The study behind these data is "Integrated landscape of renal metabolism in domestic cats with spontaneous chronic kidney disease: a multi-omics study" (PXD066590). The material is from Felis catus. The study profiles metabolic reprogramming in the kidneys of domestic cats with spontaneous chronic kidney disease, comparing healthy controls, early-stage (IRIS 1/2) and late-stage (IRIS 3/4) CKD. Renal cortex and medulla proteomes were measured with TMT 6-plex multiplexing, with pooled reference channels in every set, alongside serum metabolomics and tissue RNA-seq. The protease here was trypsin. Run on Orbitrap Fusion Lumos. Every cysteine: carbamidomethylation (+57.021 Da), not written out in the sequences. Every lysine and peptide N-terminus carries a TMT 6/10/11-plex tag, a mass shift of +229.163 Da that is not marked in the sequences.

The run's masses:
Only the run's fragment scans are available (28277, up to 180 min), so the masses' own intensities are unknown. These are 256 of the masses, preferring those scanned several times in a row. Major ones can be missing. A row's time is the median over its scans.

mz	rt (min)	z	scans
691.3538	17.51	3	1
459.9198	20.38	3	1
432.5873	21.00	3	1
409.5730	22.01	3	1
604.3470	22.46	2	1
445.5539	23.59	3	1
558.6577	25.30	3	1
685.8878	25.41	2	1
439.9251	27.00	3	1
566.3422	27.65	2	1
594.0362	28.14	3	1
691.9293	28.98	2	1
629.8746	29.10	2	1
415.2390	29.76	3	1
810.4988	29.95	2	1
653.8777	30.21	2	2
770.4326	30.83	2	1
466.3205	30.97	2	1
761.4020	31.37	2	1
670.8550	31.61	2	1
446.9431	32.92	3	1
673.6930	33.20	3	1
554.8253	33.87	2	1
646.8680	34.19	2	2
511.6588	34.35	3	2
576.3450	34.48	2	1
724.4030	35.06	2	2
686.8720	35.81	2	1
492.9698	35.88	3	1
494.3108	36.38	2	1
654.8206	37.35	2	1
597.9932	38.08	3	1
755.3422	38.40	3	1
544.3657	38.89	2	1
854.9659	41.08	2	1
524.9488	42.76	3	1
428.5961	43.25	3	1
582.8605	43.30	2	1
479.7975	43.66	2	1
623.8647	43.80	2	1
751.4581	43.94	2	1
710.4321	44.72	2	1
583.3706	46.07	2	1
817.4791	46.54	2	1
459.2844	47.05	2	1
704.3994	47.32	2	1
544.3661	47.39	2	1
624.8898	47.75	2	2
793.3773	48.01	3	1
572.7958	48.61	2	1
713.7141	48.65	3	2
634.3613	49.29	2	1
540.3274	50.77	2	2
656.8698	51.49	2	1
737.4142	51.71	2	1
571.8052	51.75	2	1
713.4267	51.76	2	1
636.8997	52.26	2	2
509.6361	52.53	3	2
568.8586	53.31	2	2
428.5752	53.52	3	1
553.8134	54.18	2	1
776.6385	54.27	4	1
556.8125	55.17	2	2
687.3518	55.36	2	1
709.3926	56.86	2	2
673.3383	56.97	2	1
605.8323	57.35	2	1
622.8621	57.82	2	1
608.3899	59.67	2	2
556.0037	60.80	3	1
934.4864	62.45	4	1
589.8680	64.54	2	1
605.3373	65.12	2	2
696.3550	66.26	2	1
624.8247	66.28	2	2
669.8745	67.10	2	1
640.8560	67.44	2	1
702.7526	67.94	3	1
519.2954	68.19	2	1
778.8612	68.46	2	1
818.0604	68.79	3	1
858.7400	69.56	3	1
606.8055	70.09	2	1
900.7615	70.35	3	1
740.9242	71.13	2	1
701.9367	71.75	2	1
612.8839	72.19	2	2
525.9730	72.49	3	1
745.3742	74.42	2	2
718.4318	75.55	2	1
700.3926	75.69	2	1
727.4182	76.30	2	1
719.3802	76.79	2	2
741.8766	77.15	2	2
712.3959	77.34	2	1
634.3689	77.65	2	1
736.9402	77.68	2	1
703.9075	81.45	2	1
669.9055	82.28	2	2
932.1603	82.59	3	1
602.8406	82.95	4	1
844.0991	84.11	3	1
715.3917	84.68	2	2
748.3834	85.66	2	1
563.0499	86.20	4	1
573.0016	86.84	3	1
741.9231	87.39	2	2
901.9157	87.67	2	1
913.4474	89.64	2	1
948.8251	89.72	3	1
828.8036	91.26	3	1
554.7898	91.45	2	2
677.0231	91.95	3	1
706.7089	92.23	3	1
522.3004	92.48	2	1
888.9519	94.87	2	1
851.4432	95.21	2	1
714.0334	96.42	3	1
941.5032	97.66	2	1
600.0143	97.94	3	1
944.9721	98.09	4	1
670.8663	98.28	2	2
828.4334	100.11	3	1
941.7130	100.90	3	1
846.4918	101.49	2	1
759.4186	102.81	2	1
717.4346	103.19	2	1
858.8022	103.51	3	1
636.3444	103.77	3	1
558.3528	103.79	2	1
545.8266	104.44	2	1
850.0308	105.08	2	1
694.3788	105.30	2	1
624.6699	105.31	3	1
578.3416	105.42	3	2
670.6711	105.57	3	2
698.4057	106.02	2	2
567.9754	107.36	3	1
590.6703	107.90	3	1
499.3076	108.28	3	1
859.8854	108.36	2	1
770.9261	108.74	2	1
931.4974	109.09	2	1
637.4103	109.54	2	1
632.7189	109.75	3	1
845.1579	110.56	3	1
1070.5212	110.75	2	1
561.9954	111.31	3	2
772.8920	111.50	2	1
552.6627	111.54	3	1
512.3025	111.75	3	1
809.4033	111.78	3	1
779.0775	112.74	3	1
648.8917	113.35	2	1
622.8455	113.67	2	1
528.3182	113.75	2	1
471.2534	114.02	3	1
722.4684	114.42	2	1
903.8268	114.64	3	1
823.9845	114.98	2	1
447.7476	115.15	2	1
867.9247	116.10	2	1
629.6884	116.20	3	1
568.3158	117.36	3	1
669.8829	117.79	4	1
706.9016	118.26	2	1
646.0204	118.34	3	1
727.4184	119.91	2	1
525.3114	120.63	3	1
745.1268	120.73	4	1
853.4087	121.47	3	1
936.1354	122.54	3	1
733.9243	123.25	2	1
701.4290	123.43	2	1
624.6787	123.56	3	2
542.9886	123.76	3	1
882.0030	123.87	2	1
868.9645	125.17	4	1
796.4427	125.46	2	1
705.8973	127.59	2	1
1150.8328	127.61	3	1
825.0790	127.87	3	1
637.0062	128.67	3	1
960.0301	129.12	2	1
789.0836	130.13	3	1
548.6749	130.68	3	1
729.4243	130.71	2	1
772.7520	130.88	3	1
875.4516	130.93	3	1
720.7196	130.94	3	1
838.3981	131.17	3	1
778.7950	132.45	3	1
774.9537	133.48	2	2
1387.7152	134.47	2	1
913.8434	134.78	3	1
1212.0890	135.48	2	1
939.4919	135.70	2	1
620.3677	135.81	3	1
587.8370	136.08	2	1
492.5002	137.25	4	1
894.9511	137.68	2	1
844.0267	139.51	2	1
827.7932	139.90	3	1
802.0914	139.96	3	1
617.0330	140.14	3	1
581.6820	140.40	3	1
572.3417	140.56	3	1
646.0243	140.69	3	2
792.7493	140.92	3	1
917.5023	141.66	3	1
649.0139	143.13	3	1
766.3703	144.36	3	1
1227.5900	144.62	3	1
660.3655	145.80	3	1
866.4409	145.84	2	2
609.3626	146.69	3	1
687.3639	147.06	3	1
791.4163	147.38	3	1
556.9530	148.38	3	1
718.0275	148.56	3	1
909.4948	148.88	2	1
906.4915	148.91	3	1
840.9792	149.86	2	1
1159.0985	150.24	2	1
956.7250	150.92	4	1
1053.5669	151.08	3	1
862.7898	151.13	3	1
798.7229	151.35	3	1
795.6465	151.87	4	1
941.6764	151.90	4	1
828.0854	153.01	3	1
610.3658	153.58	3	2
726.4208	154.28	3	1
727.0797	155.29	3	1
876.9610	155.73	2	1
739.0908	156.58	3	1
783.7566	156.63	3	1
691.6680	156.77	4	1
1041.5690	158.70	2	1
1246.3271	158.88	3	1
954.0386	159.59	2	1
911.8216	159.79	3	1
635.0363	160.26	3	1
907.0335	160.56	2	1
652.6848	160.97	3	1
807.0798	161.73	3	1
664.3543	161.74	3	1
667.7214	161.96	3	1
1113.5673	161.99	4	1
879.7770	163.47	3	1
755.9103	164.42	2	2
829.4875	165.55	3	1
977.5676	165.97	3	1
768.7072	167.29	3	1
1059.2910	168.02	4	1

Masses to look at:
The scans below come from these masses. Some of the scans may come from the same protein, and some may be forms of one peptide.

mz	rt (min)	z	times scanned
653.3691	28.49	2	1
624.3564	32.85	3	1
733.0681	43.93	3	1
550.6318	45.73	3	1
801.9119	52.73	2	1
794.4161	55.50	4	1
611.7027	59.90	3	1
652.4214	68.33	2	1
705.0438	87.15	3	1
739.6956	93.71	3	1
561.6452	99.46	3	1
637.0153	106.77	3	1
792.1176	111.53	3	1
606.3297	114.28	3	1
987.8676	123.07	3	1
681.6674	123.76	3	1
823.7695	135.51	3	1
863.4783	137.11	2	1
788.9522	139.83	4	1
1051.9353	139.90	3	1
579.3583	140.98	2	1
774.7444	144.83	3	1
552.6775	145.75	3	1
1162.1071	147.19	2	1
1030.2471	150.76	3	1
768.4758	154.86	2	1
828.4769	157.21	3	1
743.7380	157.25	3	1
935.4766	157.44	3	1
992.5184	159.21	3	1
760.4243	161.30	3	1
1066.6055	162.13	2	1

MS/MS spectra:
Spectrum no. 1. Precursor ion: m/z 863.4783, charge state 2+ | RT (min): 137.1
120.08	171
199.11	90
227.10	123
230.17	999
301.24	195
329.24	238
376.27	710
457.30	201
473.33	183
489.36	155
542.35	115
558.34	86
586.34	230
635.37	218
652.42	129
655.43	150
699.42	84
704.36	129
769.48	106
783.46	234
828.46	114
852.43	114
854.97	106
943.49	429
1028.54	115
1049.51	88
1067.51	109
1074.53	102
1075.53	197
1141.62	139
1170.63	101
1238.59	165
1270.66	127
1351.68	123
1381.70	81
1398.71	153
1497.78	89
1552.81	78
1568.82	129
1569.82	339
Match: VQELEDMYLK
Reliability: very strong
Source protein: PH domain-containing protein (SWAP70, A0ABI7Y772)
Marked peaks:
m/z 376.27: y1
m/z 489.36: y2
m/z 652.42: y3
m/z 783.46: y4
m/z 329.24: b1
m/z 457.30: b2
m/z 586.34: b3
m/z 699.42: b4
m/z 828.46: b5
m/z 943.49: b6
m/z 1074.53: b7
m/z 301.24: a1
m/z 558.34: a3
m/z 854.97: parent-NH3++
m/z 230.17: tag ion

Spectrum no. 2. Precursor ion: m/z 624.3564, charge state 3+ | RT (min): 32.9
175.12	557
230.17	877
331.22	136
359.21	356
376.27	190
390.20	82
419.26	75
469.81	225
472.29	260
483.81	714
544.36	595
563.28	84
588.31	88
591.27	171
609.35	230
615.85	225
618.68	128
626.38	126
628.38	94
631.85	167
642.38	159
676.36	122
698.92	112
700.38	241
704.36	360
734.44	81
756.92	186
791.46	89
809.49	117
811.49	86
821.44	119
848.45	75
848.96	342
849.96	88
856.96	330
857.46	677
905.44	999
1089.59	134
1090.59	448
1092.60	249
Match: EIHKPGYLANDR
Reliability: very strong
Source protein: FERM domain-containing protein (RDX, A0ABI7XKC6)
Marked peaks:
m/z 175.12: y1
m/z 588.31: y5
m/z 905.44: y8
m/z 631.85: y9++
m/z 700.38: y10++
m/z 756.92: y11++
m/z 359.21: b1
m/z 472.29: b2
m/z 609.35: b3
m/z 483.81: b4++
m/z 642.38: b7++
m/z 698.92: b8++
m/z 734.44: b9++
m/z 791.46: b10++
m/z 848.96: b11++
m/z 331.22: a1
m/z 618.68: parent-NH3+++
m/z 230.17: tag ion

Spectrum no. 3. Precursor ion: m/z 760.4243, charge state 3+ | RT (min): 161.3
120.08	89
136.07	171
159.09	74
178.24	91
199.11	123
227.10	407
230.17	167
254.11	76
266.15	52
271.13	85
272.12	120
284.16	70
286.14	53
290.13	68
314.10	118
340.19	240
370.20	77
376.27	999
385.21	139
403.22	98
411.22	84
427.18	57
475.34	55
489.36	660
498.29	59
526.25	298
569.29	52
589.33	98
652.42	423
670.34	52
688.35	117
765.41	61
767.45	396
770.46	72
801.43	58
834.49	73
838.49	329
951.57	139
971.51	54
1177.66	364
Match: no confident match

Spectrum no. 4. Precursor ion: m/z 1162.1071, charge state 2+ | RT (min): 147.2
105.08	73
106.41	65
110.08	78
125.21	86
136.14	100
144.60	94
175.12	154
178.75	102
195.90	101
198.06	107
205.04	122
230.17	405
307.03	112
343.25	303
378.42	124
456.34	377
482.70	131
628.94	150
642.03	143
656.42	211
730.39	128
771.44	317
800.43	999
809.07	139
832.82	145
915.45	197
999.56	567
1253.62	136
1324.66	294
Match: LLAEDLDAPGSPN(deam)SYIVYR
Reliability: very strong
Source protein: Cadherin domain-containing protein (CDH16, A0ABI7W4K3)
Marked peaks:
m/z 175.12: y1
m/z 800.43: y6
m/z 915.45: y7
m/z 1253.62: y11
m/z 1324.66: y12
m/z 343.25: b1
m/z 456.34: b2
m/z 656.42: b4
m/z 771.44: b5
m/z 999.56: b7
m/z 230.17: tag ion

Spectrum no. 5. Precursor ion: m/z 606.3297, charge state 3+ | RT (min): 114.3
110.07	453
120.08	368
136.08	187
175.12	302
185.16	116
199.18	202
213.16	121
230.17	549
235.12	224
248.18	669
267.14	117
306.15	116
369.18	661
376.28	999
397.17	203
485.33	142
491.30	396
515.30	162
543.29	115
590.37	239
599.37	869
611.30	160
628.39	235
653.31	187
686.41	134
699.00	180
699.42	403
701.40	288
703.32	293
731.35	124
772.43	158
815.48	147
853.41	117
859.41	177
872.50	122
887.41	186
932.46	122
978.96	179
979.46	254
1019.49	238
Match: DGILAVSCAQEGVIR
Reliability: very strong
Source protein: Acyl-CoA thioesterase 8 (ACOT8, A0ABI8A1A2)
Marked peaks:
m/z 175.12: y1
m/z 701.40: y6
m/z 772.43: y7
m/z 932.46: y8
m/z 1019.49: y9
m/z 515.30: b3
m/z 628.39: b4
m/z 699.42: b5
m/z 230.17: tag ion

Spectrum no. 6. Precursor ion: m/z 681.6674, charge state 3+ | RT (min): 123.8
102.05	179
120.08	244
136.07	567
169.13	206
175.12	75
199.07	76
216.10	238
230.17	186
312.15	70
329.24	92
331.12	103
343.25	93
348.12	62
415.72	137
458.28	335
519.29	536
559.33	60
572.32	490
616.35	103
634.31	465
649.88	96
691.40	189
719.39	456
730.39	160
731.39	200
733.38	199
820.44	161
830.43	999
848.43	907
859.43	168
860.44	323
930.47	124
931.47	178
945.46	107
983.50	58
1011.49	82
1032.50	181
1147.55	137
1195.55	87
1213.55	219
Match: IDNFEYSDPVDGSISR
Reliability: very strong
Source protein: Phosphoglucomutase-1 (PGM1, A0ABI7YCI6)
Marked peaks:
m/z 175.12: y1
m/z 519.29: y5
m/z 634.31: y6
m/z 733.38: y7
m/z 830.43: y8
m/z 415.72: y8++
m/z 945.46: y9
m/z 1032.50: y10
m/z 1195.55: y11
m/z 343.25: b1
m/z 458.28: b2
m/z 572.32: b3
m/z 719.39: b4
m/z 848.43: b5
m/z 1011.49: b6
m/z 1213.55: b8
m/z 691.40: a4
m/z 820.44: a5
m/z 983.50: a6
m/z 312.15: internal DPV
m/z 102.05: immonium E
m/z 120.08: immonium F
m/z 136.07: immonium Y
m/z 230.17: tag ion

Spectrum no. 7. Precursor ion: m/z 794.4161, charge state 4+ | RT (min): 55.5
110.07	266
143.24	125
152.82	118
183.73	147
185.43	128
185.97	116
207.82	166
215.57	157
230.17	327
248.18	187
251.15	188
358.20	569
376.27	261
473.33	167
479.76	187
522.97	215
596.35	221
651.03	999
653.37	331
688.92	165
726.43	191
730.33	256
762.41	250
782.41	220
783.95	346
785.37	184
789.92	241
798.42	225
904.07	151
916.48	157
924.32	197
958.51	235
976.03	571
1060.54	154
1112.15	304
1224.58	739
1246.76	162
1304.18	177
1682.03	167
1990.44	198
Match: DRVDATAPGPKPTADPSEEEGPGPLGR
Reliability: strong
Source protein: WH2 domain-containing protein (A0ABI7XFK7)
Marked peaks:
m/z 596.35: y6
m/z 653.37: y7
m/z 782.41: y8
m/z 1224.58: y12
m/z 1060.54: y19++
m/z 251.15: b2++
m/z 358.20: b4++
m/z 958.51: b7
m/z 479.76: b7++
m/z 783.95: b11++
m/z 522.97: b11+++
m/z 976.03: b15++
m/z 651.03: b15+++
m/z 798.42: b19+++
m/z 789.92: parent-H2O++++
m/z 230.17: tag ion

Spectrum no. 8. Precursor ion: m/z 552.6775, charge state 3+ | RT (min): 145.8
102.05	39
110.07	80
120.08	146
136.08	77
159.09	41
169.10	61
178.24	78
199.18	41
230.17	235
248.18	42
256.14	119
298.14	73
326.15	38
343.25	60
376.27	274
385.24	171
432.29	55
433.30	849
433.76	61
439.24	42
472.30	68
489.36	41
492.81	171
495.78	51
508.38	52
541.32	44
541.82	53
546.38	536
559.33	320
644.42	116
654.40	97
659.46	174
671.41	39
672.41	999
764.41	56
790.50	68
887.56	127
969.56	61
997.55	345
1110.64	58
Match: IESLPPMIIGK
Reliability: very strong
Source protein: Leucine rich repeat containing 57 (LRRC57, A0ABI7XS16)
Marked peaks:
m/z 376.27: y1
m/z 433.30: y2
m/z 546.38: y3
m/z 659.46: y4
m/z 790.50: y5
m/z 887.56: y6
m/z 492.81: y7++
m/z 343.25: b1
m/z 472.30: b2
m/z 559.33: b3
m/z 672.41: b4
m/z 997.55: b7
m/z 1110.64: b8
m/z 541.32: b3-H2O
m/z 654.40: b4-H2O
m/z 644.42: a4
m/z 969.56: a7
m/z 326.15: internal PPM
m/z 439.24: internal LPPM
m/z 102.05: immonium E
m/z 230.17: tag ion

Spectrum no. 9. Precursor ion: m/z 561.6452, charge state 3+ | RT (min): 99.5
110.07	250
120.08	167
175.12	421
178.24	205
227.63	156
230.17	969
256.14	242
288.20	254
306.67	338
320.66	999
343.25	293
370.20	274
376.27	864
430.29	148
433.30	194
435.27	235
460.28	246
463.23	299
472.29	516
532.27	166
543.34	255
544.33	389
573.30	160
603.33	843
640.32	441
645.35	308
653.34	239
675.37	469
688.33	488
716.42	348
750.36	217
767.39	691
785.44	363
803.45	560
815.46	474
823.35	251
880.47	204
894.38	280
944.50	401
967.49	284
Match: LEMLSLNNNHLR
Reliability: very strong
Source protein: Leucine rich repeat containing 57 (LRRC57, A0ABI7XS16)
Marked peaks:
m/z 175.12: y1
m/z 288.20: y2
m/z 653.34: y5
m/z 767.39: y6
m/z 880.47: y7
m/z 967.49: y8
m/z 343.25: b1
m/z 472.29: b2
m/z 603.33: b3
m/z 716.42: b4
m/z 803.45: b5
m/z 750.36: y6-NH3
m/z 785.44: b5-H2O
m/z 110.07: immonium H
m/z 230.17: tag ion

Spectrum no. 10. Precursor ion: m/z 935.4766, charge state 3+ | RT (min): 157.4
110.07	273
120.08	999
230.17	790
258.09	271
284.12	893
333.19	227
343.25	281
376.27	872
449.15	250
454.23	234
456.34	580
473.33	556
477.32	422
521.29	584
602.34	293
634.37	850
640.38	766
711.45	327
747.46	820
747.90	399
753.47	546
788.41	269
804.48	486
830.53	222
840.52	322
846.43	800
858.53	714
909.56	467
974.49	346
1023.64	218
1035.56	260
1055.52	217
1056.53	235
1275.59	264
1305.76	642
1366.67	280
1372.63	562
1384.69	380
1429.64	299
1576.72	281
Match: LLPASFPCIFGPGEDQPLSSEASR
Reliability: strong
Source protein: 5-oxoprolinase, ATP-hydrolysing (OPLAH, A0ABI7VT47)
Marked peaks:
m/z 333.19: y3
m/z 846.43: y8
m/z 974.49: y9
m/z 1275.59: y12
m/z 1372.63: y13
m/z 1429.64: y14
m/z 1576.72: y15
m/z 343.25: b1
m/z 456.34: b2
m/z 711.45: b5
m/z 858.53: b6
m/z 840.52: b6-H2O
m/z 830.53: a6
m/z 284.12: internal PGE
m/z 454.23: internal DQPL
m/z 120.08: immonium F
m/z 230.17: tag ion

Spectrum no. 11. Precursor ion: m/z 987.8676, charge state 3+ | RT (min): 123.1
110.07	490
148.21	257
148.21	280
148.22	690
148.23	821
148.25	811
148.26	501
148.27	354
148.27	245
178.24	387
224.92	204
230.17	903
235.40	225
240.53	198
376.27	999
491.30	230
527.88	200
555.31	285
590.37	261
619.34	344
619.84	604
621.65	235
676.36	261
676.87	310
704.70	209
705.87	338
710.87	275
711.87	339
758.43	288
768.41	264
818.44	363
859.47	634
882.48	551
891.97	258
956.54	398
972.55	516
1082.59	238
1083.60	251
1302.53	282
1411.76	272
Match: NTALETLHQNSITQVSIYEVDK
Reliability: very strong
Source protein: Actin-related protein 2/3 complex subunit (A0ABI7WBZ5)
Marked peaks:
m/z 376.27: y1
m/z 491.30: y2
m/z 590.37: y3
m/z 882.48: y5
m/z 1082.59: y7
m/z 758.43: b5
m/z 859.47: b6
m/z 972.55: b7
m/z 555.31: b8++
m/z 619.34: b9++
m/z 676.36: b10++
m/z 710.87: b11-H2O++
m/z 818.44: b13-NH3++
m/z 110.07: immonium H
m/z 230.17: tag ion
m/z 676.87: b10++ isotope
m/z 1083.60: y7 isotope

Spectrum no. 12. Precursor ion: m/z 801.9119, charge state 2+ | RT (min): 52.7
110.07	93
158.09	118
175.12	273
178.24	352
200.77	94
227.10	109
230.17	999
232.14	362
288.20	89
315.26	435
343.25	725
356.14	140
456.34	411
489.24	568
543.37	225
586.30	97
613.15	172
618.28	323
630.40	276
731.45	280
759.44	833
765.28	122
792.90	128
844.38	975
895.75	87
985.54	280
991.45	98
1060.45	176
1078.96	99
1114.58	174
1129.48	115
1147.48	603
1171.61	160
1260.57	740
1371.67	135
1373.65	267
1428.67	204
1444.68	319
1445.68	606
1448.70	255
Match: LLSSEPEEGAEGR
Reliability: very strong
Source protein: Cadherin domain-containing protein (CDH16, A0ABI7W4K3)
Marked peaks:
m/z 175.12: y1
m/z 232.14: y2
m/z 489.24: y5
m/z 618.28: y6
m/z 844.38: y8
m/z 1060.45: y10
m/z 1147.48: y11
m/z 1260.57: y12
m/z 343.25: b1
m/z 456.34: b2
m/z 543.37: b3
m/z 630.40: b4
m/z 759.44: b5
m/z 985.54: b7
m/z 1114.58: b8
m/z 1171.61: b9
m/z 1371.67: b11
m/z 158.09: y1-NH3
m/z 315.26: a1
m/z 731.45: a5
m/z 792.90: parent-H2O++
m/z 227.10: internal EP
m/z 356.14: internal EPE
m/z 230.17: tag ion

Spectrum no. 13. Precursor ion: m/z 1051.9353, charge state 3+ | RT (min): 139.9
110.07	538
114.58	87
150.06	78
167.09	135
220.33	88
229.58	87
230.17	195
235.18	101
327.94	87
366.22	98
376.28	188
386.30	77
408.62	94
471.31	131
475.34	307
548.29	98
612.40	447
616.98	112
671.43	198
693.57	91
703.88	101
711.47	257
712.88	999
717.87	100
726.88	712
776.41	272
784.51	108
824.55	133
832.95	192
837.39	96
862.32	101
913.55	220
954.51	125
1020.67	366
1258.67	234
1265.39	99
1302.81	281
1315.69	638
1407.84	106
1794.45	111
Match: LQVTLETEDGHVLWGPQPVLVHVK selected as M+1
Reliability: very strong
Source protein: Cadherin domain-containing protein (CDH16, A0ABI7W4K3)
Marked peaks:
m/z 376.28: y1
m/z 475.34: y2
m/z 612.40: y3
m/z 711.47: y4
m/z 824.55: y5
m/z 1020.67: y7
m/z 1302.81: y10
m/z 471.31: b2
m/z 671.43: b4
m/z 784.51: b5
m/z 913.55: b6
m/z 1258.67: b9
m/z 1315.69: b10
m/z 726.88: b11++
m/z 776.41: b12++
m/z 832.95: b13++
m/z 954.51: b15++
m/z 717.87: b11-H2O++
m/z 110.07: immonium H
m/z 230.17: tag ion

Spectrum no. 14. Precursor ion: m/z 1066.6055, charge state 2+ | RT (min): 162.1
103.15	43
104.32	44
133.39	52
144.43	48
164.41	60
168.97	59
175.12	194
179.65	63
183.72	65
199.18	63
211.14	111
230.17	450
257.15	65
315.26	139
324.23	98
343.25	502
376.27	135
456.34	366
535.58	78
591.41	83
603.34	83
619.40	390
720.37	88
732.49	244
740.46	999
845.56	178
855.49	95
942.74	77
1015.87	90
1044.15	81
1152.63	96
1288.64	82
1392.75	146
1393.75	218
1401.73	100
Match: LLYLLESTDDPIIIER
Reliability: very strong
Source protein: Armadillo repeat-containing domain-containing protein (LYPLA2, A0ABI7XXY3)
Marked peaks:
m/z 175.12: y1
m/z 740.46: y6
m/z 855.49: y7
m/z 343.25: b1
m/z 456.34: b2
m/z 619.40: b3
m/z 732.49: b4
m/z 845.56: b5
m/z 1392.75: b10
m/z 315.26: a1
m/z 591.41: a3
m/z 211.14: internal PI
m/z 324.23: internal PII
m/z 230.17: tag ion
m/z 1393.75: b10 isotope

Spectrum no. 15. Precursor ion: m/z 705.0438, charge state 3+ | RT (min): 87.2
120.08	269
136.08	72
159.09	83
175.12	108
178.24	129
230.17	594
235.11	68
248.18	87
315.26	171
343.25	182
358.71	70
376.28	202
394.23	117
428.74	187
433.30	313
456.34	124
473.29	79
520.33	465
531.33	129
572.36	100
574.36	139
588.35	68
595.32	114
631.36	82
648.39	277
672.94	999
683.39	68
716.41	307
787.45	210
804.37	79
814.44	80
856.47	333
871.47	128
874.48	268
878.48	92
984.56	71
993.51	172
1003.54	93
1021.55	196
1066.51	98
Match: SLTGQASFVDTEQSGK
Reliability: very strong
Source protein: Aminoglycoside phosphotransferase domain-containing protein (ACAD10, A0ABI8ACX2)
Marked peaks:
m/z 376.28: y1
m/z 433.30: y2
m/z 520.33: y3
m/z 648.39: y4
m/z 878.48: y6
m/z 993.51: y7
m/z 531.33: b3
m/z 588.35: b4
m/z 716.41: b5
m/z 787.45: b6
m/z 874.48: b7
m/z 1021.55: b8
m/z 631.36: y4-NH3
m/z 856.47: b7-H2O
m/z 1003.54: b8-H2O
m/z 235.11: internal SF
m/z 120.08: immonium F
m/z 230.17: tag ion

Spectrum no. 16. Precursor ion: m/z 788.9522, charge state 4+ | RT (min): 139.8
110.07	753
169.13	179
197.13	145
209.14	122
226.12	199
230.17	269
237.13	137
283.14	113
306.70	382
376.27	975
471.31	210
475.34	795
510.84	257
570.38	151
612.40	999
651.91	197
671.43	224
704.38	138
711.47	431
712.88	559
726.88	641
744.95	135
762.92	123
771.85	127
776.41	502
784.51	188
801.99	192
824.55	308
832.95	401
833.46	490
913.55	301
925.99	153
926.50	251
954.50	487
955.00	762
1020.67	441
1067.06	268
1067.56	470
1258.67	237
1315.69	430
Match: LQVTLETEDGHVLWGPQPVLVHVK
Reliability: very strong
Source protein: Cadherin domain-containing protein (CDH16, A0ABI7W4K3)
Marked peaks:
m/z 376.27: y1
m/z 475.34: y2
m/z 612.40: y3
m/z 306.70: y3++
m/z 711.47: y4
m/z 824.55: y5
m/z 1020.67: y7
m/z 510.84: y7++
m/z 651.91: y10++
m/z 744.95: y11++
m/z 471.31: b2
m/z 570.38: b3
m/z 671.43: b4
m/z 784.51: b5
m/z 913.55: b6
m/z 1258.67: b9
m/z 1315.69: b10
m/z 726.88: b11++
m/z 776.41: b12++
m/z 832.95: b13++
m/z 925.99: b14++
m/z 954.50: b15++
m/z 1067.06: b17++
m/z 169.13: internal PV-CO
m/z 197.13: internal PV
m/z 209.14: internal HV-CO
m/z 226.12: internal PQ
m/z 237.13: internal HV
m/z 283.14: internal GPQ
m/z 110.07: immonium H
m/z 230.17: tag ion
m/z 833.46: b13++ isotope
m/z 926.50: b14++ isotope
m/z 955.00: b15++ isotope
m/z 1067.56: b17++ isotope

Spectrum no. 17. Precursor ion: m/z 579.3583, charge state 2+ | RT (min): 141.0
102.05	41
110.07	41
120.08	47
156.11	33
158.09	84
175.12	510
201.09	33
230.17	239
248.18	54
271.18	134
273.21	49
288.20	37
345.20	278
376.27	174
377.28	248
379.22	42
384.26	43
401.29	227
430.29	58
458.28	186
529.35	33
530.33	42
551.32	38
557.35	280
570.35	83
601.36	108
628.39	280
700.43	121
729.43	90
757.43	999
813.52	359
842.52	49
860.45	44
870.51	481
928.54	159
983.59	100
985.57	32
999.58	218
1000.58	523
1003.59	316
Match: DLVAELLR
Reliability: very strong
Source protein: Dipeptidase (DPEP1, A0ABI7VQ74)
Marked peaks:
m/z 175.12: y1
m/z 288.20: y2
m/z 401.29: y3
m/z 530.33: y4
m/z 601.36: y5
m/z 700.43: y6
m/z 813.52: y7
m/z 345.20: b1
m/z 458.28: b2
m/z 557.35: b3
m/z 628.39: b4
m/z 757.43: b5
m/z 870.51: b6
m/z 983.59: b7
m/z 158.09: y1-NH3
m/z 271.18: y2-NH3
m/z 384.26: y3-NH3
m/z 430.29: a2
m/z 529.35: a3
m/z 729.43: a5
m/z 842.52: a6
m/z 570.35: parent-H2O++
m/z 201.09: internal AE
m/z 102.05: immonium E
m/z 230.17: tag ion

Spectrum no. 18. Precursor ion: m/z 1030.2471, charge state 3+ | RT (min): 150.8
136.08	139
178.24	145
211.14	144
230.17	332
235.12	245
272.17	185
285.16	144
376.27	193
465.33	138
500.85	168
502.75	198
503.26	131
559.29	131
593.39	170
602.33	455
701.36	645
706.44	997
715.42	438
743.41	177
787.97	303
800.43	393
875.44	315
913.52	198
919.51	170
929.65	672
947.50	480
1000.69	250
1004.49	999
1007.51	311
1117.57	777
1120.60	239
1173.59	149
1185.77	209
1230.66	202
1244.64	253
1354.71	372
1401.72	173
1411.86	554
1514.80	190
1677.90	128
Match: DGTVLCELINGLYPEGQAPVKK
Reliability: very strong
Source protein: Transgelin (TAGLN2, A0ABI7XMM5)
Marked peaks:
m/z 376.27: y1
m/z 929.65: y4
m/z 465.33: y4++
m/z 1000.69: y5
m/z 500.85: y5++
m/z 1185.77: y7
m/z 593.39: y7++
m/z 1411.86: y9
m/z 706.44: y9++
m/z 787.97: y10++
m/z 503.26: b3
m/z 602.33: b4
m/z 715.42: b5
m/z 875.44: b6
m/z 1004.49: b7
m/z 1117.57: b8
m/z 1230.66: b9
m/z 1401.72: b11
m/z 1514.80: b12
m/z 285.16: internal ING
m/z 136.08: immonium Y
m/z 230.17: tag ion

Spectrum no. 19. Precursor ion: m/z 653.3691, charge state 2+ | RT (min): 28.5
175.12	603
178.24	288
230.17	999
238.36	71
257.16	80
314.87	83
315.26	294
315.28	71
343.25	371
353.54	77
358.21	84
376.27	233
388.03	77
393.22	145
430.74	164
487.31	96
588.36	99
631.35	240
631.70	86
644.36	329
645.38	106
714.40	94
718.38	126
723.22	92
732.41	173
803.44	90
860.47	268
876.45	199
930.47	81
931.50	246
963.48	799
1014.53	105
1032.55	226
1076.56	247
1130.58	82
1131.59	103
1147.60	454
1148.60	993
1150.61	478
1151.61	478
Match: LSGTGSAGATVR
Reliability: very strong
Source protein: Phosphoglucomutase-1 (PGM1, A0ABI7YCI6)
Marked peaks:
m/z 175.12: y1
m/z 718.38: y8
m/z 876.45: y10
m/z 963.48: y11
m/z 343.25: b1
m/z 487.31: b3
m/z 588.36: b4
m/z 645.38: b5
m/z 732.41: b6
m/z 803.44: b7
m/z 860.47: b8
m/z 931.50: b9
m/z 1032.55: b10
m/z 257.16: y2-NH3
m/z 358.21: y3-NH3
m/z 714.40: b6-H2O
m/z 1014.53: b10-H2O
m/z 315.26: a1
m/z 644.36: parent-H2O++
m/z 230.17: tag ion

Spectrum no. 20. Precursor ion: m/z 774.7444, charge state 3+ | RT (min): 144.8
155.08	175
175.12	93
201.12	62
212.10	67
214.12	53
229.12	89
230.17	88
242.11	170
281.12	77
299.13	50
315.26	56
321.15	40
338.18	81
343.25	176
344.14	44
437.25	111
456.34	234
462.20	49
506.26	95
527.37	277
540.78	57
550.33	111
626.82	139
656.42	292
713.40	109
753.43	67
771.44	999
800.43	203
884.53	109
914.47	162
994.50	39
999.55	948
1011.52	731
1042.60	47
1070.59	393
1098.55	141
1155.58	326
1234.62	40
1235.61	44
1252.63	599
Compared with scan 4, the neutral mass is about 0.99 Da lighter. The peaks in common include scan 4's b1, b2, b4, b5, b7, y1 and y6. Moved by the same mass: scan 4's y7 to 914.47, y11 to 1252.63.
Match: LLAEDLDAPGSPNSYIVYR
Reliability: very strong
Source protein: Cadherin domain-containing protein (CDH16, A0ABI7W4K3)
Marked peaks:
m/z 175.12: y1
m/z 338.18: y2
m/z 437.25: y3
m/z 550.33: y4
m/z 713.40: y5
m/z 800.43: y6
m/z 914.47: y7
m/z 1011.52: y8
m/z 506.26: y8++
m/z 1098.55: y9
m/z 1155.58: y10
m/z 1252.63: y11
m/z 626.82: y11++
m/z 343.25: b1
m/z 456.34: b2
m/z 527.37: b3
m/z 656.42: b4
m/z 771.44: b5
m/z 884.53: b6
m/z 999.55: b7
m/z 1070.59: b8
m/z 321.15: y2-NH3
m/z 994.50: y8-NH3
m/z 540.78: y9-H2O++
m/z 1234.62: y11-H2O
m/z 1235.61: y11-NH3
m/z 753.43: b5-H2O
m/z 315.26: a1
m/z 1042.60: a8
m/z 155.08: internal PG
m/z 201.12: internal DL-CO
m/z 212.10: internal PN
m/z 229.12: internal DL
m/z 242.11: internal PGS
m/z 281.12: internal SPN-H2O
m/z 299.13: internal SPN
m/z 344.14: internal DLD
m/z 462.20: internal PNSY
m/z 230.17: tag ion

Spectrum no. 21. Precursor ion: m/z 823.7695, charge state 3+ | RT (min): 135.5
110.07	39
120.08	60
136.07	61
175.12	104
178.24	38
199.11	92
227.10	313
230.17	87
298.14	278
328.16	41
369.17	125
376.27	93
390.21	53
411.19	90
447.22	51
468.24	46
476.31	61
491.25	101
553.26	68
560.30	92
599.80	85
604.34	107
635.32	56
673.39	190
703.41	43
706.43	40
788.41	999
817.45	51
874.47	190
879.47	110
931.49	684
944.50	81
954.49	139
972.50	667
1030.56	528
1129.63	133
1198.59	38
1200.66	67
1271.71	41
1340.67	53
Match: GCILDPSPEAAVVGGNVLTSQR
Reliability: very strong
Source protein: 5-oxoprolinase, ATP-hydrolysing (OPLAH, A0ABI7VT47)
Marked peaks:
m/z 175.12: y1
m/z 390.21: y3
m/z 491.25: y4
m/z 604.34: y5
m/z 703.41: y6
m/z 817.45: y7
m/z 874.47: y8
m/z 931.49: y9
m/z 1030.56: y10
m/z 1129.63: y11
m/z 1200.66: y12
m/z 1271.71: y13
m/z 447.22: b2
m/z 560.30: b3
m/z 673.39: b4
m/z 788.41: b5
m/z 972.50: b7
m/z 1198.59: b9
m/z 1340.67: b11
m/z 954.49: b7-H2O
m/z 944.50: a7
m/z 199.11: internal PE-CO
m/z 227.10: internal PE
m/z 298.14: internal PEA
m/z 328.16: internal VGGN
m/z 369.17: internal PEAA
m/z 411.19: internal PSPE
m/z 468.24: internal PEAAV
m/z 553.26: internal PSPEAA
m/z 230.17: tag ion

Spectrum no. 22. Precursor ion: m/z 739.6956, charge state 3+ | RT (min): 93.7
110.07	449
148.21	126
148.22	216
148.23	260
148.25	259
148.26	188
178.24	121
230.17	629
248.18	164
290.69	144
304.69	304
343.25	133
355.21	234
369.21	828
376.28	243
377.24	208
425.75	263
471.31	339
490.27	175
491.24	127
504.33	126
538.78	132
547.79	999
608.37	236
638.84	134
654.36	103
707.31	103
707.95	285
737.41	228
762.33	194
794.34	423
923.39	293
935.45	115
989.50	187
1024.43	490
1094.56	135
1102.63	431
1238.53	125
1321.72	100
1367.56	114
Match: LQHELEDVTESSEAMNR
Reliability: very strong
Source protein: Myosin heavy chain 14 (MYH14, A0ABI8A7B1)
Marked peaks:
m/z 491.24: y4
m/z 707.31: y6
m/z 794.34: y7
m/z 923.39: y8
m/z 1024.43: y9
m/z 1238.53: y11
m/z 1367.56: y12
m/z 343.25: b1
m/z 471.31: b2
m/z 608.37: b3
m/z 304.69: b3++
m/z 737.41: b4
m/z 369.21: b4++
m/z 425.75: b5++
m/z 490.27: b6++
m/z 1094.56: b7
m/z 547.79: b7++
m/z 538.78: b7-H2O++
m/z 638.84: b9-H2O++
m/z 110.07: immonium H
m/z 230.17: tag ion

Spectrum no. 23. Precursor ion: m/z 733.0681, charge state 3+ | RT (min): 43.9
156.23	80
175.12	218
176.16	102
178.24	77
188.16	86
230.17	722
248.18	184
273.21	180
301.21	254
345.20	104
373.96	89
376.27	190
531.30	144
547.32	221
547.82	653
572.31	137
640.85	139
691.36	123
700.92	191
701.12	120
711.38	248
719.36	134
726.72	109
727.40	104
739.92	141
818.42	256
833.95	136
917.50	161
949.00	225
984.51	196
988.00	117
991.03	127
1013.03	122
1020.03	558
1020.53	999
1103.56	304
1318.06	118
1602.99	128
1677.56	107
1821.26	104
Match: ATEGMVVADKNCSK
Reliability: very strong
Source protein: Proteasome subunit beta (PSMB7, A0ABI7Z326)
Marked peaks:
m/z 376.27: y1
m/z 547.82: y5++
m/z 640.85: y7++
m/z 739.92: y9++
m/z 833.95: y11++
m/z 949.00: y13++
m/z 301.21: b1
m/z 531.30: b3
m/z 719.36: b5
m/z 818.42: b6
m/z 917.50: b7
m/z 1103.56: b9
m/z 273.21: a1
m/z 691.36: a5
m/z 727.40: parent-NH3+++
m/z 230.17: tag ion

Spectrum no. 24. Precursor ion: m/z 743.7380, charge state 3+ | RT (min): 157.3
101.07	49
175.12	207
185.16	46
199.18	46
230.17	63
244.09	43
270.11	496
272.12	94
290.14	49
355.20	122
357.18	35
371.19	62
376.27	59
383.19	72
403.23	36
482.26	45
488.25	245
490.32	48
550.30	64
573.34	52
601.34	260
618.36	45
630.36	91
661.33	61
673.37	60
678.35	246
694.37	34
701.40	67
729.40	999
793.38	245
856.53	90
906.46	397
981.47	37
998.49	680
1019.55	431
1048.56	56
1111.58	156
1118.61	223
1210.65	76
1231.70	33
Match: EEIQPGDIVIIDQFIDR
Reliability: very strong
Source protein: S-methyl-5'-thioadenosine phosphorylase (MTAP, A0ABI7Y5T0)
Marked peaks:
m/z 175.12: y1
m/z 290.14: y2
m/z 403.23: y3
m/z 550.30: y4
m/z 678.35: y5
m/z 793.38: y6
m/z 906.46: y7
m/z 1019.55: y8
m/z 1118.61: y9
m/z 1231.70: y10
m/z 488.25: b2
m/z 601.34: b3
m/z 729.40: b4
m/z 998.49: b7
m/z 1111.58: b8
m/z 1210.65: b9
m/z 661.33: y5-NH3
m/z 981.47: b7-NH3
m/z 573.34: a3
m/z 701.40: a4
m/z 244.09: internal DQ
m/z 270.11: internal PGD
m/z 357.18: internal IDQ
m/z 371.19: internal EIQ
m/z 383.19: internal PGDI
m/z 482.26: internal PGDIV
m/z 101.07: immonium Q
m/z 230.17: tag ion

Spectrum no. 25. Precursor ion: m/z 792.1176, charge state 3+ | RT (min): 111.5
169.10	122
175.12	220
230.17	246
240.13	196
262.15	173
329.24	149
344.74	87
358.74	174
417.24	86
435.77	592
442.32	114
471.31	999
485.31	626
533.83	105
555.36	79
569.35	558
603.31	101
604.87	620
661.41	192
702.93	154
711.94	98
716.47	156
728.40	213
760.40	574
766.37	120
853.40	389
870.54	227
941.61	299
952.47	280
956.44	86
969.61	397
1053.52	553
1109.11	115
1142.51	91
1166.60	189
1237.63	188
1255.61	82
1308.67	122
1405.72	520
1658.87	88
Match: KEPGVPAAITVSYGELER
Reliability: very strong
Source protein: Myosin heavy chain 14 (MYH14, A0ABI8A7B1)
Marked peaks:
m/z 175.12: y1
m/z 417.24: y3
m/z 603.31: y5
m/z 766.37: y6
m/z 853.40: y7
m/z 952.47: y8
m/z 1053.52: y9
m/z 1166.60: y10
m/z 1237.63: y11
m/z 1308.67: y12
m/z 1405.72: y13
m/z 1658.87: y16
m/z 716.47: b2
m/z 358.74: b2++
m/z 870.54: b4
m/z 435.77: b4++
m/z 969.61: b5
m/z 485.31: b5++
m/z 533.83: b6++
m/z 569.35: b7++
m/z 604.87: b8++
m/z 661.41: b9++
m/z 711.94: b10++
m/z 702.93: b10-H2O++
m/z 941.61: a5
m/z 169.10: internal PA
m/z 240.13: internal PAA
m/z 230.17: tag ion

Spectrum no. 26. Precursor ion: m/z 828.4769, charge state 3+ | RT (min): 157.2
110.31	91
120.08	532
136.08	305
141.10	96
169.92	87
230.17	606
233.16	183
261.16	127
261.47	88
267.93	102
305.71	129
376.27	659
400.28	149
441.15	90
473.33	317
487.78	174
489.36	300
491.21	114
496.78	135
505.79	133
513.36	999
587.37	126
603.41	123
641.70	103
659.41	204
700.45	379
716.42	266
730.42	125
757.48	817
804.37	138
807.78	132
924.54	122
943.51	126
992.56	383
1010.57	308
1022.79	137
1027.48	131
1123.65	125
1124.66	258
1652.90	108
Match: LGLPPSESIFLDDLGPNLK
Reliability: very strong
Source protein: Aminoglycoside phosphotransferase domain-containing protein (ACAD10, A0ABI8ACX2)
Marked peaks:
m/z 376.27: y1
m/z 489.36: y2
m/z 603.41: y3
m/z 700.45: y4
m/z 757.48: y5
m/z 400.28: b2
m/z 513.36: b3
m/z 1010.57: b8
m/z 1123.65: b9
m/z 992.56: b8-H2O
m/z 233.16: internal IF-CO
m/z 261.16: internal IF
m/z 491.21: internal FLDD
m/z 120.08: immonium F
m/z 230.17: tag ion

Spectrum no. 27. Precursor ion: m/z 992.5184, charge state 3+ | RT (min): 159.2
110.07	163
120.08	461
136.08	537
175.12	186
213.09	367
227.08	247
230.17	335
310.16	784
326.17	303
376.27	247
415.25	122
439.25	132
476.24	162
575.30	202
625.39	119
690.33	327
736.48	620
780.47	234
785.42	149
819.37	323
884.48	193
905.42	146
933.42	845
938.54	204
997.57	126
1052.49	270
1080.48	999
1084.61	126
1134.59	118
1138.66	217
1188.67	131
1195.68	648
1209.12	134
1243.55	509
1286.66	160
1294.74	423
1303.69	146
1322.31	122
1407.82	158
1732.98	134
Match: MDVDENFYPDLLVGSLSDHVVLLR
Reliability: very strong
Source protein: Integrin subunit alpha 3 (ITGA3, A0ABI7Z194)
Marked peaks:
m/z 175.12: y1
m/z 736.48: y6
m/z 938.54: y8
m/z 1138.66: y10
m/z 1195.68: y11
m/z 1294.74: y12
m/z 1407.82: y13
m/z 1732.98: y16
m/z 476.24: b2
m/z 575.30: b3
m/z 690.33: b4
m/z 819.37: b5
m/z 933.42: b6
m/z 1080.48: b7
m/z 1243.55: b8
m/z 1134.59: y20-H2O++
m/z 905.42: a6
m/z 1052.49: a7
m/z 213.09: internal PD
m/z 326.17: internal PDL
m/z 439.25: internal PDLL
m/z 110.07: immonium H
m/z 120.08: immonium F
m/z 136.08: immonium Y
m/z 230.17: tag ion

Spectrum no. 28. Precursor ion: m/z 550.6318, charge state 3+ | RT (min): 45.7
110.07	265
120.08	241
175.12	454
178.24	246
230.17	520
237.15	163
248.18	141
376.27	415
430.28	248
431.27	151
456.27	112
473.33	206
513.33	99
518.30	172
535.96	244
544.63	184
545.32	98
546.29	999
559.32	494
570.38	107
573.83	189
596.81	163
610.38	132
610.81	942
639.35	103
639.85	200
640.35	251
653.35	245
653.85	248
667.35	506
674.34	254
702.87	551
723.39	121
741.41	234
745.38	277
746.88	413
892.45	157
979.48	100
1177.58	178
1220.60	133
Match: SRPTSFADELAAR
Reliability: very strong
Source protein: FAM21/CAPZIP domain-containing protein (LOC101096765, A0ABI7WTT3)
Marked peaks:
m/z 175.12: y1
m/z 430.28: y4
m/z 559.32: y5
m/z 674.34: y6
m/z 745.38: y7
m/z 892.45: y8
m/z 979.48: y9
m/z 1177.58: y11
m/z 237.15: b2++
m/z 546.29: b8++
m/z 1220.60: b9
m/z 610.81: b9++
m/z 667.35: b10++
m/z 702.87: b11++
m/z 456.27: b2-NH3
m/z 741.41: b5-NH3
m/z 544.63: parent-H2O+++
m/z 120.08: immonium F
m/z 230.17: tag ion

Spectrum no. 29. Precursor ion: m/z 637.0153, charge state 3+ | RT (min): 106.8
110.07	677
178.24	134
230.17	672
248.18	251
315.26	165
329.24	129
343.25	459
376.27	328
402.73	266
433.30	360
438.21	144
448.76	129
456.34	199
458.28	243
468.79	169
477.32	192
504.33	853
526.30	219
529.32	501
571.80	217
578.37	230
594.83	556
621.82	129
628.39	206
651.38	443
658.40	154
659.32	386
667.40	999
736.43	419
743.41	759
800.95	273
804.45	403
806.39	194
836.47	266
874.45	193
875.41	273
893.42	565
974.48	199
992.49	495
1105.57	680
Match: DQADFSVLHYAGK
Reliability: very strong
Source protein: Myosin heavy chain 14 (MYH14, A0ABI8A7B1)
Marked peaks:
m/z 376.27: y1
m/z 433.30: y2
m/z 504.33: y3
m/z 667.40: y4
m/z 804.45: y5
m/z 402.73: y5++
m/z 659.32: b4
m/z 806.39: b5
m/z 893.42: b6
m/z 992.49: b7
m/z 1105.57: b8
m/z 621.82: b9++
m/z 875.41: b6-H2O
m/z 974.48: b7-H2O
m/z 110.07: immonium H
m/z 230.17: tag ion

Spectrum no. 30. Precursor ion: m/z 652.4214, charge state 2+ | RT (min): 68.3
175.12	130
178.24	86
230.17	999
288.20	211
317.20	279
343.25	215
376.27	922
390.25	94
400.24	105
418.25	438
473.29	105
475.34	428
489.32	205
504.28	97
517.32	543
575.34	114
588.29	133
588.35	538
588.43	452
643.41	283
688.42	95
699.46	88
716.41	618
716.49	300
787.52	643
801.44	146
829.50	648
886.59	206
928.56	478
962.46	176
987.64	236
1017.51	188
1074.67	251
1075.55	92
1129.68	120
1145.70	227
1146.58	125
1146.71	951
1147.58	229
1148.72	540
Match: STVAQLVK
Reliability: very strong
Source protein: ATP synthase subunit alpha (ATP5F1A, A0ABI7YD11)
Marked peaks:
m/z 376.27: y1
m/z 475.34: y2
m/z 588.43: y3
m/z 716.49: y4
m/z 787.52: y5
m/z 886.59: y6
m/z 987.64: y7
m/z 317.20: b1
m/z 418.25: b2
m/z 517.32: b3
m/z 588.35: b4
m/z 716.41: b5
m/z 829.50: b6
m/z 928.56: b7
m/z 699.46: y4-NH3
m/z 400.24: b2-H2O
m/z 390.25: a2
m/z 489.32: a3
m/z 688.42: a5
m/z 643.41: parent-H2O++
m/z 230.17: tag ion

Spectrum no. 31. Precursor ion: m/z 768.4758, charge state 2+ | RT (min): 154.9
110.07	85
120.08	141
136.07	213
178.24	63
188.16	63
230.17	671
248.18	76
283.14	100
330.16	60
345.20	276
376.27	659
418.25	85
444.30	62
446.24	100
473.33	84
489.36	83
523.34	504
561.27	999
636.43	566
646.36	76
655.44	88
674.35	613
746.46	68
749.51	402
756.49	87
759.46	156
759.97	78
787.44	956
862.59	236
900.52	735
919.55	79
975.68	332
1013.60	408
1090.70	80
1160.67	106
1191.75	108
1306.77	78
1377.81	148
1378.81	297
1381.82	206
Match: DTDLLILFK
Reliability: very strong
Source protein: Small RNA binding exonuclease protection factor La (SSB, A0ABI7ZJN1)
Marked peaks:
m/z 376.27: y1
m/z 523.34: y2
m/z 636.43: y3
m/z 749.51: y4
m/z 862.59: y5
m/z 975.68: y6
m/z 1090.70: y7
m/z 1191.75: y8
m/z 345.20: b1
m/z 446.24: b2
m/z 561.27: b3
m/z 674.35: b4
m/z 787.44: b5
m/z 900.52: b6
m/z 1013.60: b7
m/z 1160.67: b8
m/z 418.25: a2
m/z 646.36: a4
m/z 330.16: internal TDL
m/z 120.08: immonium F
m/z 230.17: tag ion

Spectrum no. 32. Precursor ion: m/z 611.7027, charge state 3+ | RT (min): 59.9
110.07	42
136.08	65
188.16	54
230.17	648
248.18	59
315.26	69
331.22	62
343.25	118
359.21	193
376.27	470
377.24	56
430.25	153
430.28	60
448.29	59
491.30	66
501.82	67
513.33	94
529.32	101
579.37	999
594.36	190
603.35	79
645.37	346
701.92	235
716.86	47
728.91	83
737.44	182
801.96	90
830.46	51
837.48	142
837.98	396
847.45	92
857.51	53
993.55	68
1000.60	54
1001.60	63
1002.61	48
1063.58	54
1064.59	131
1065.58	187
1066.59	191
Match: EAPFGVKPGDK selected as M+1
Reliability: very strong
Source protein: FAM21/CAPZIP domain-containing protein (LOC101096765, A0ABI7WTT3)
Marked peaks:
m/z 376.27: y1
m/z 491.30: y2
m/z 645.37: y4
m/z 501.82: y5++
m/z 701.92: y9++
m/z 737.44: y10++
m/z 359.21: b1
m/z 430.25: b2
m/z 830.46: b6
m/z 594.36: b7++
m/z 728.91: b10++
m/z 331.22: a1
m/z 230.17: tag ion

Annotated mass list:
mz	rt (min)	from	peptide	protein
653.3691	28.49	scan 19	LSGTGSAGATVR	PGM1
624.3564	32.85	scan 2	EIHKPGYLANDR	RDX
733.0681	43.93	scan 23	ATEGMVVADKNCSK	PSMB7
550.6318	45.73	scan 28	SRPTSFADELAAR	FAM21/CAPZIP domain-containing protein (A0ABI7WTT3)
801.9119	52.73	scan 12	LLSSEPEEGAEGR	CDH16
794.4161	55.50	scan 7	DRVDATAPGPKPTADPSEEEGPGPLGR	WH2 domain-containing protein (A0ABI7XFK7)
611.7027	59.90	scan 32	EAPFGVKPGDK selected as M+1	FAM21/CAPZIP domain-containing protein (A0ABI7WTT3)
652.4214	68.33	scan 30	STVAQLVK	ATP5F1A
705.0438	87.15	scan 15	SLTGQASFVDTEQSGK	ACAD10
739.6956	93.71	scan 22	LQHELEDVTESSEAMNR	MYH14
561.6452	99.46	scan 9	LEMLSLNNNHLR	LRRC57
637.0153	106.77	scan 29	DQADFSVLHYAGK	MYH14
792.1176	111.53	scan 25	KEPGVPAAITVSYGELER	MYH14
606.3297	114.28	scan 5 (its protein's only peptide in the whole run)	DGILAVSCAQEGVIR	ACOT8 (rests on one peptide)
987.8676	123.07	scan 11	NTALETLHQNSITQVSIYEVDK	Actin-related protein 2/3 complex subunit (A0ABI7WBZ5)
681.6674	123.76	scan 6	IDNFEYSDPVDGSISR	PGM1
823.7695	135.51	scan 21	GCILDPSPEAAVVGGNVLTSQR	OPLAH
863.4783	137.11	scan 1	VQELEDMYLK	SWAP70
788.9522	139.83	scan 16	LQVTLETEDGHVLWGPQPVLVHVK	CDH16
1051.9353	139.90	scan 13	LQVTLETEDGHVLWGPQPVLVHVK selected as M+1	CDH16
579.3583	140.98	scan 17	DLVAELLR	DPEP1
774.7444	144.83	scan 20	LLAEDLDAPGSPNSYIVYR	CDH16
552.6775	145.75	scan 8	IESLPPMIIGK	LRRC57
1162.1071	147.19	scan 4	LLAEDLDAPGSPN(deam)SYIVYR	CDH16
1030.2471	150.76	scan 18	DGTVLCELINGLYPEGQAPVKK	TAGLN2
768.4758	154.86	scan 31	DTDLLILFK	SSB
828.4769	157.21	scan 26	LGLPPSESIFLDDLGPNLK	ACAD10
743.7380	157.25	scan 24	EEIQPGDIVIIDQFIDR	MTAP
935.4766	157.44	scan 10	LLPASFPCIFGPGEDQPLSSEASR	OPLAH
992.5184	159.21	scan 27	MDVDENFYPDLLVGSLSDHVVLLR	ITGA3
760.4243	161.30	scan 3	unknown	-
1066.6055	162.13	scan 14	LLYLLESTDDPIIIER	LYPLA2

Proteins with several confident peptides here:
- Scans 4, 12, 13, 16 and 20: 3 peptides of Cadherin domain-containing protein (CDH16, A0ABI7W4K3). These scans cover residues 94-117 and 358-389 of its 829 residues.
- Scans 6 and 19: 2 peptides of Phosphoglucomutase-1 (PGM1, A0ABI7YCI6). These scans cover residues 471-486 and 504-515 of its 562 residues.
- Scans 8 and 9: 2 peptides of Leucine rich repeat containing 57 (LRRC57, A0ABI7XS16). These scans cover residues 50-60 and 87-98 of its 239 residues.
- Scans 10 and 21: 2 peptides of 5-oxoprolinase, ATP-hydrolysing (OPLAH, A0ABI7VT47). These scans cover residues 520-543 and 1209-1230 of its 1433 residues.
- Scans 15 and 26: 2 peptides of Aminoglycoside phosphotransferase domain-containing protein (ACAD10, A0ABI8ACX2). These scans cover residues 201-219 and 571-586 of its 803 residues.
- Scans 22, 25 and 29: 3 peptides of Myosin heavy chain 14 (MYH14, A0ABI8A7B1). These scans cover residues 227-244, 542-554 and 1871-1887 of its 1949 residues.
- Scans 28 and 32: 2 peptides of FAM21/CAPZIP domain-containing protein (LOC101096765, A0ABI7WTT3). These scans cover residues 283-295 and 724-734 of its 1332 residues.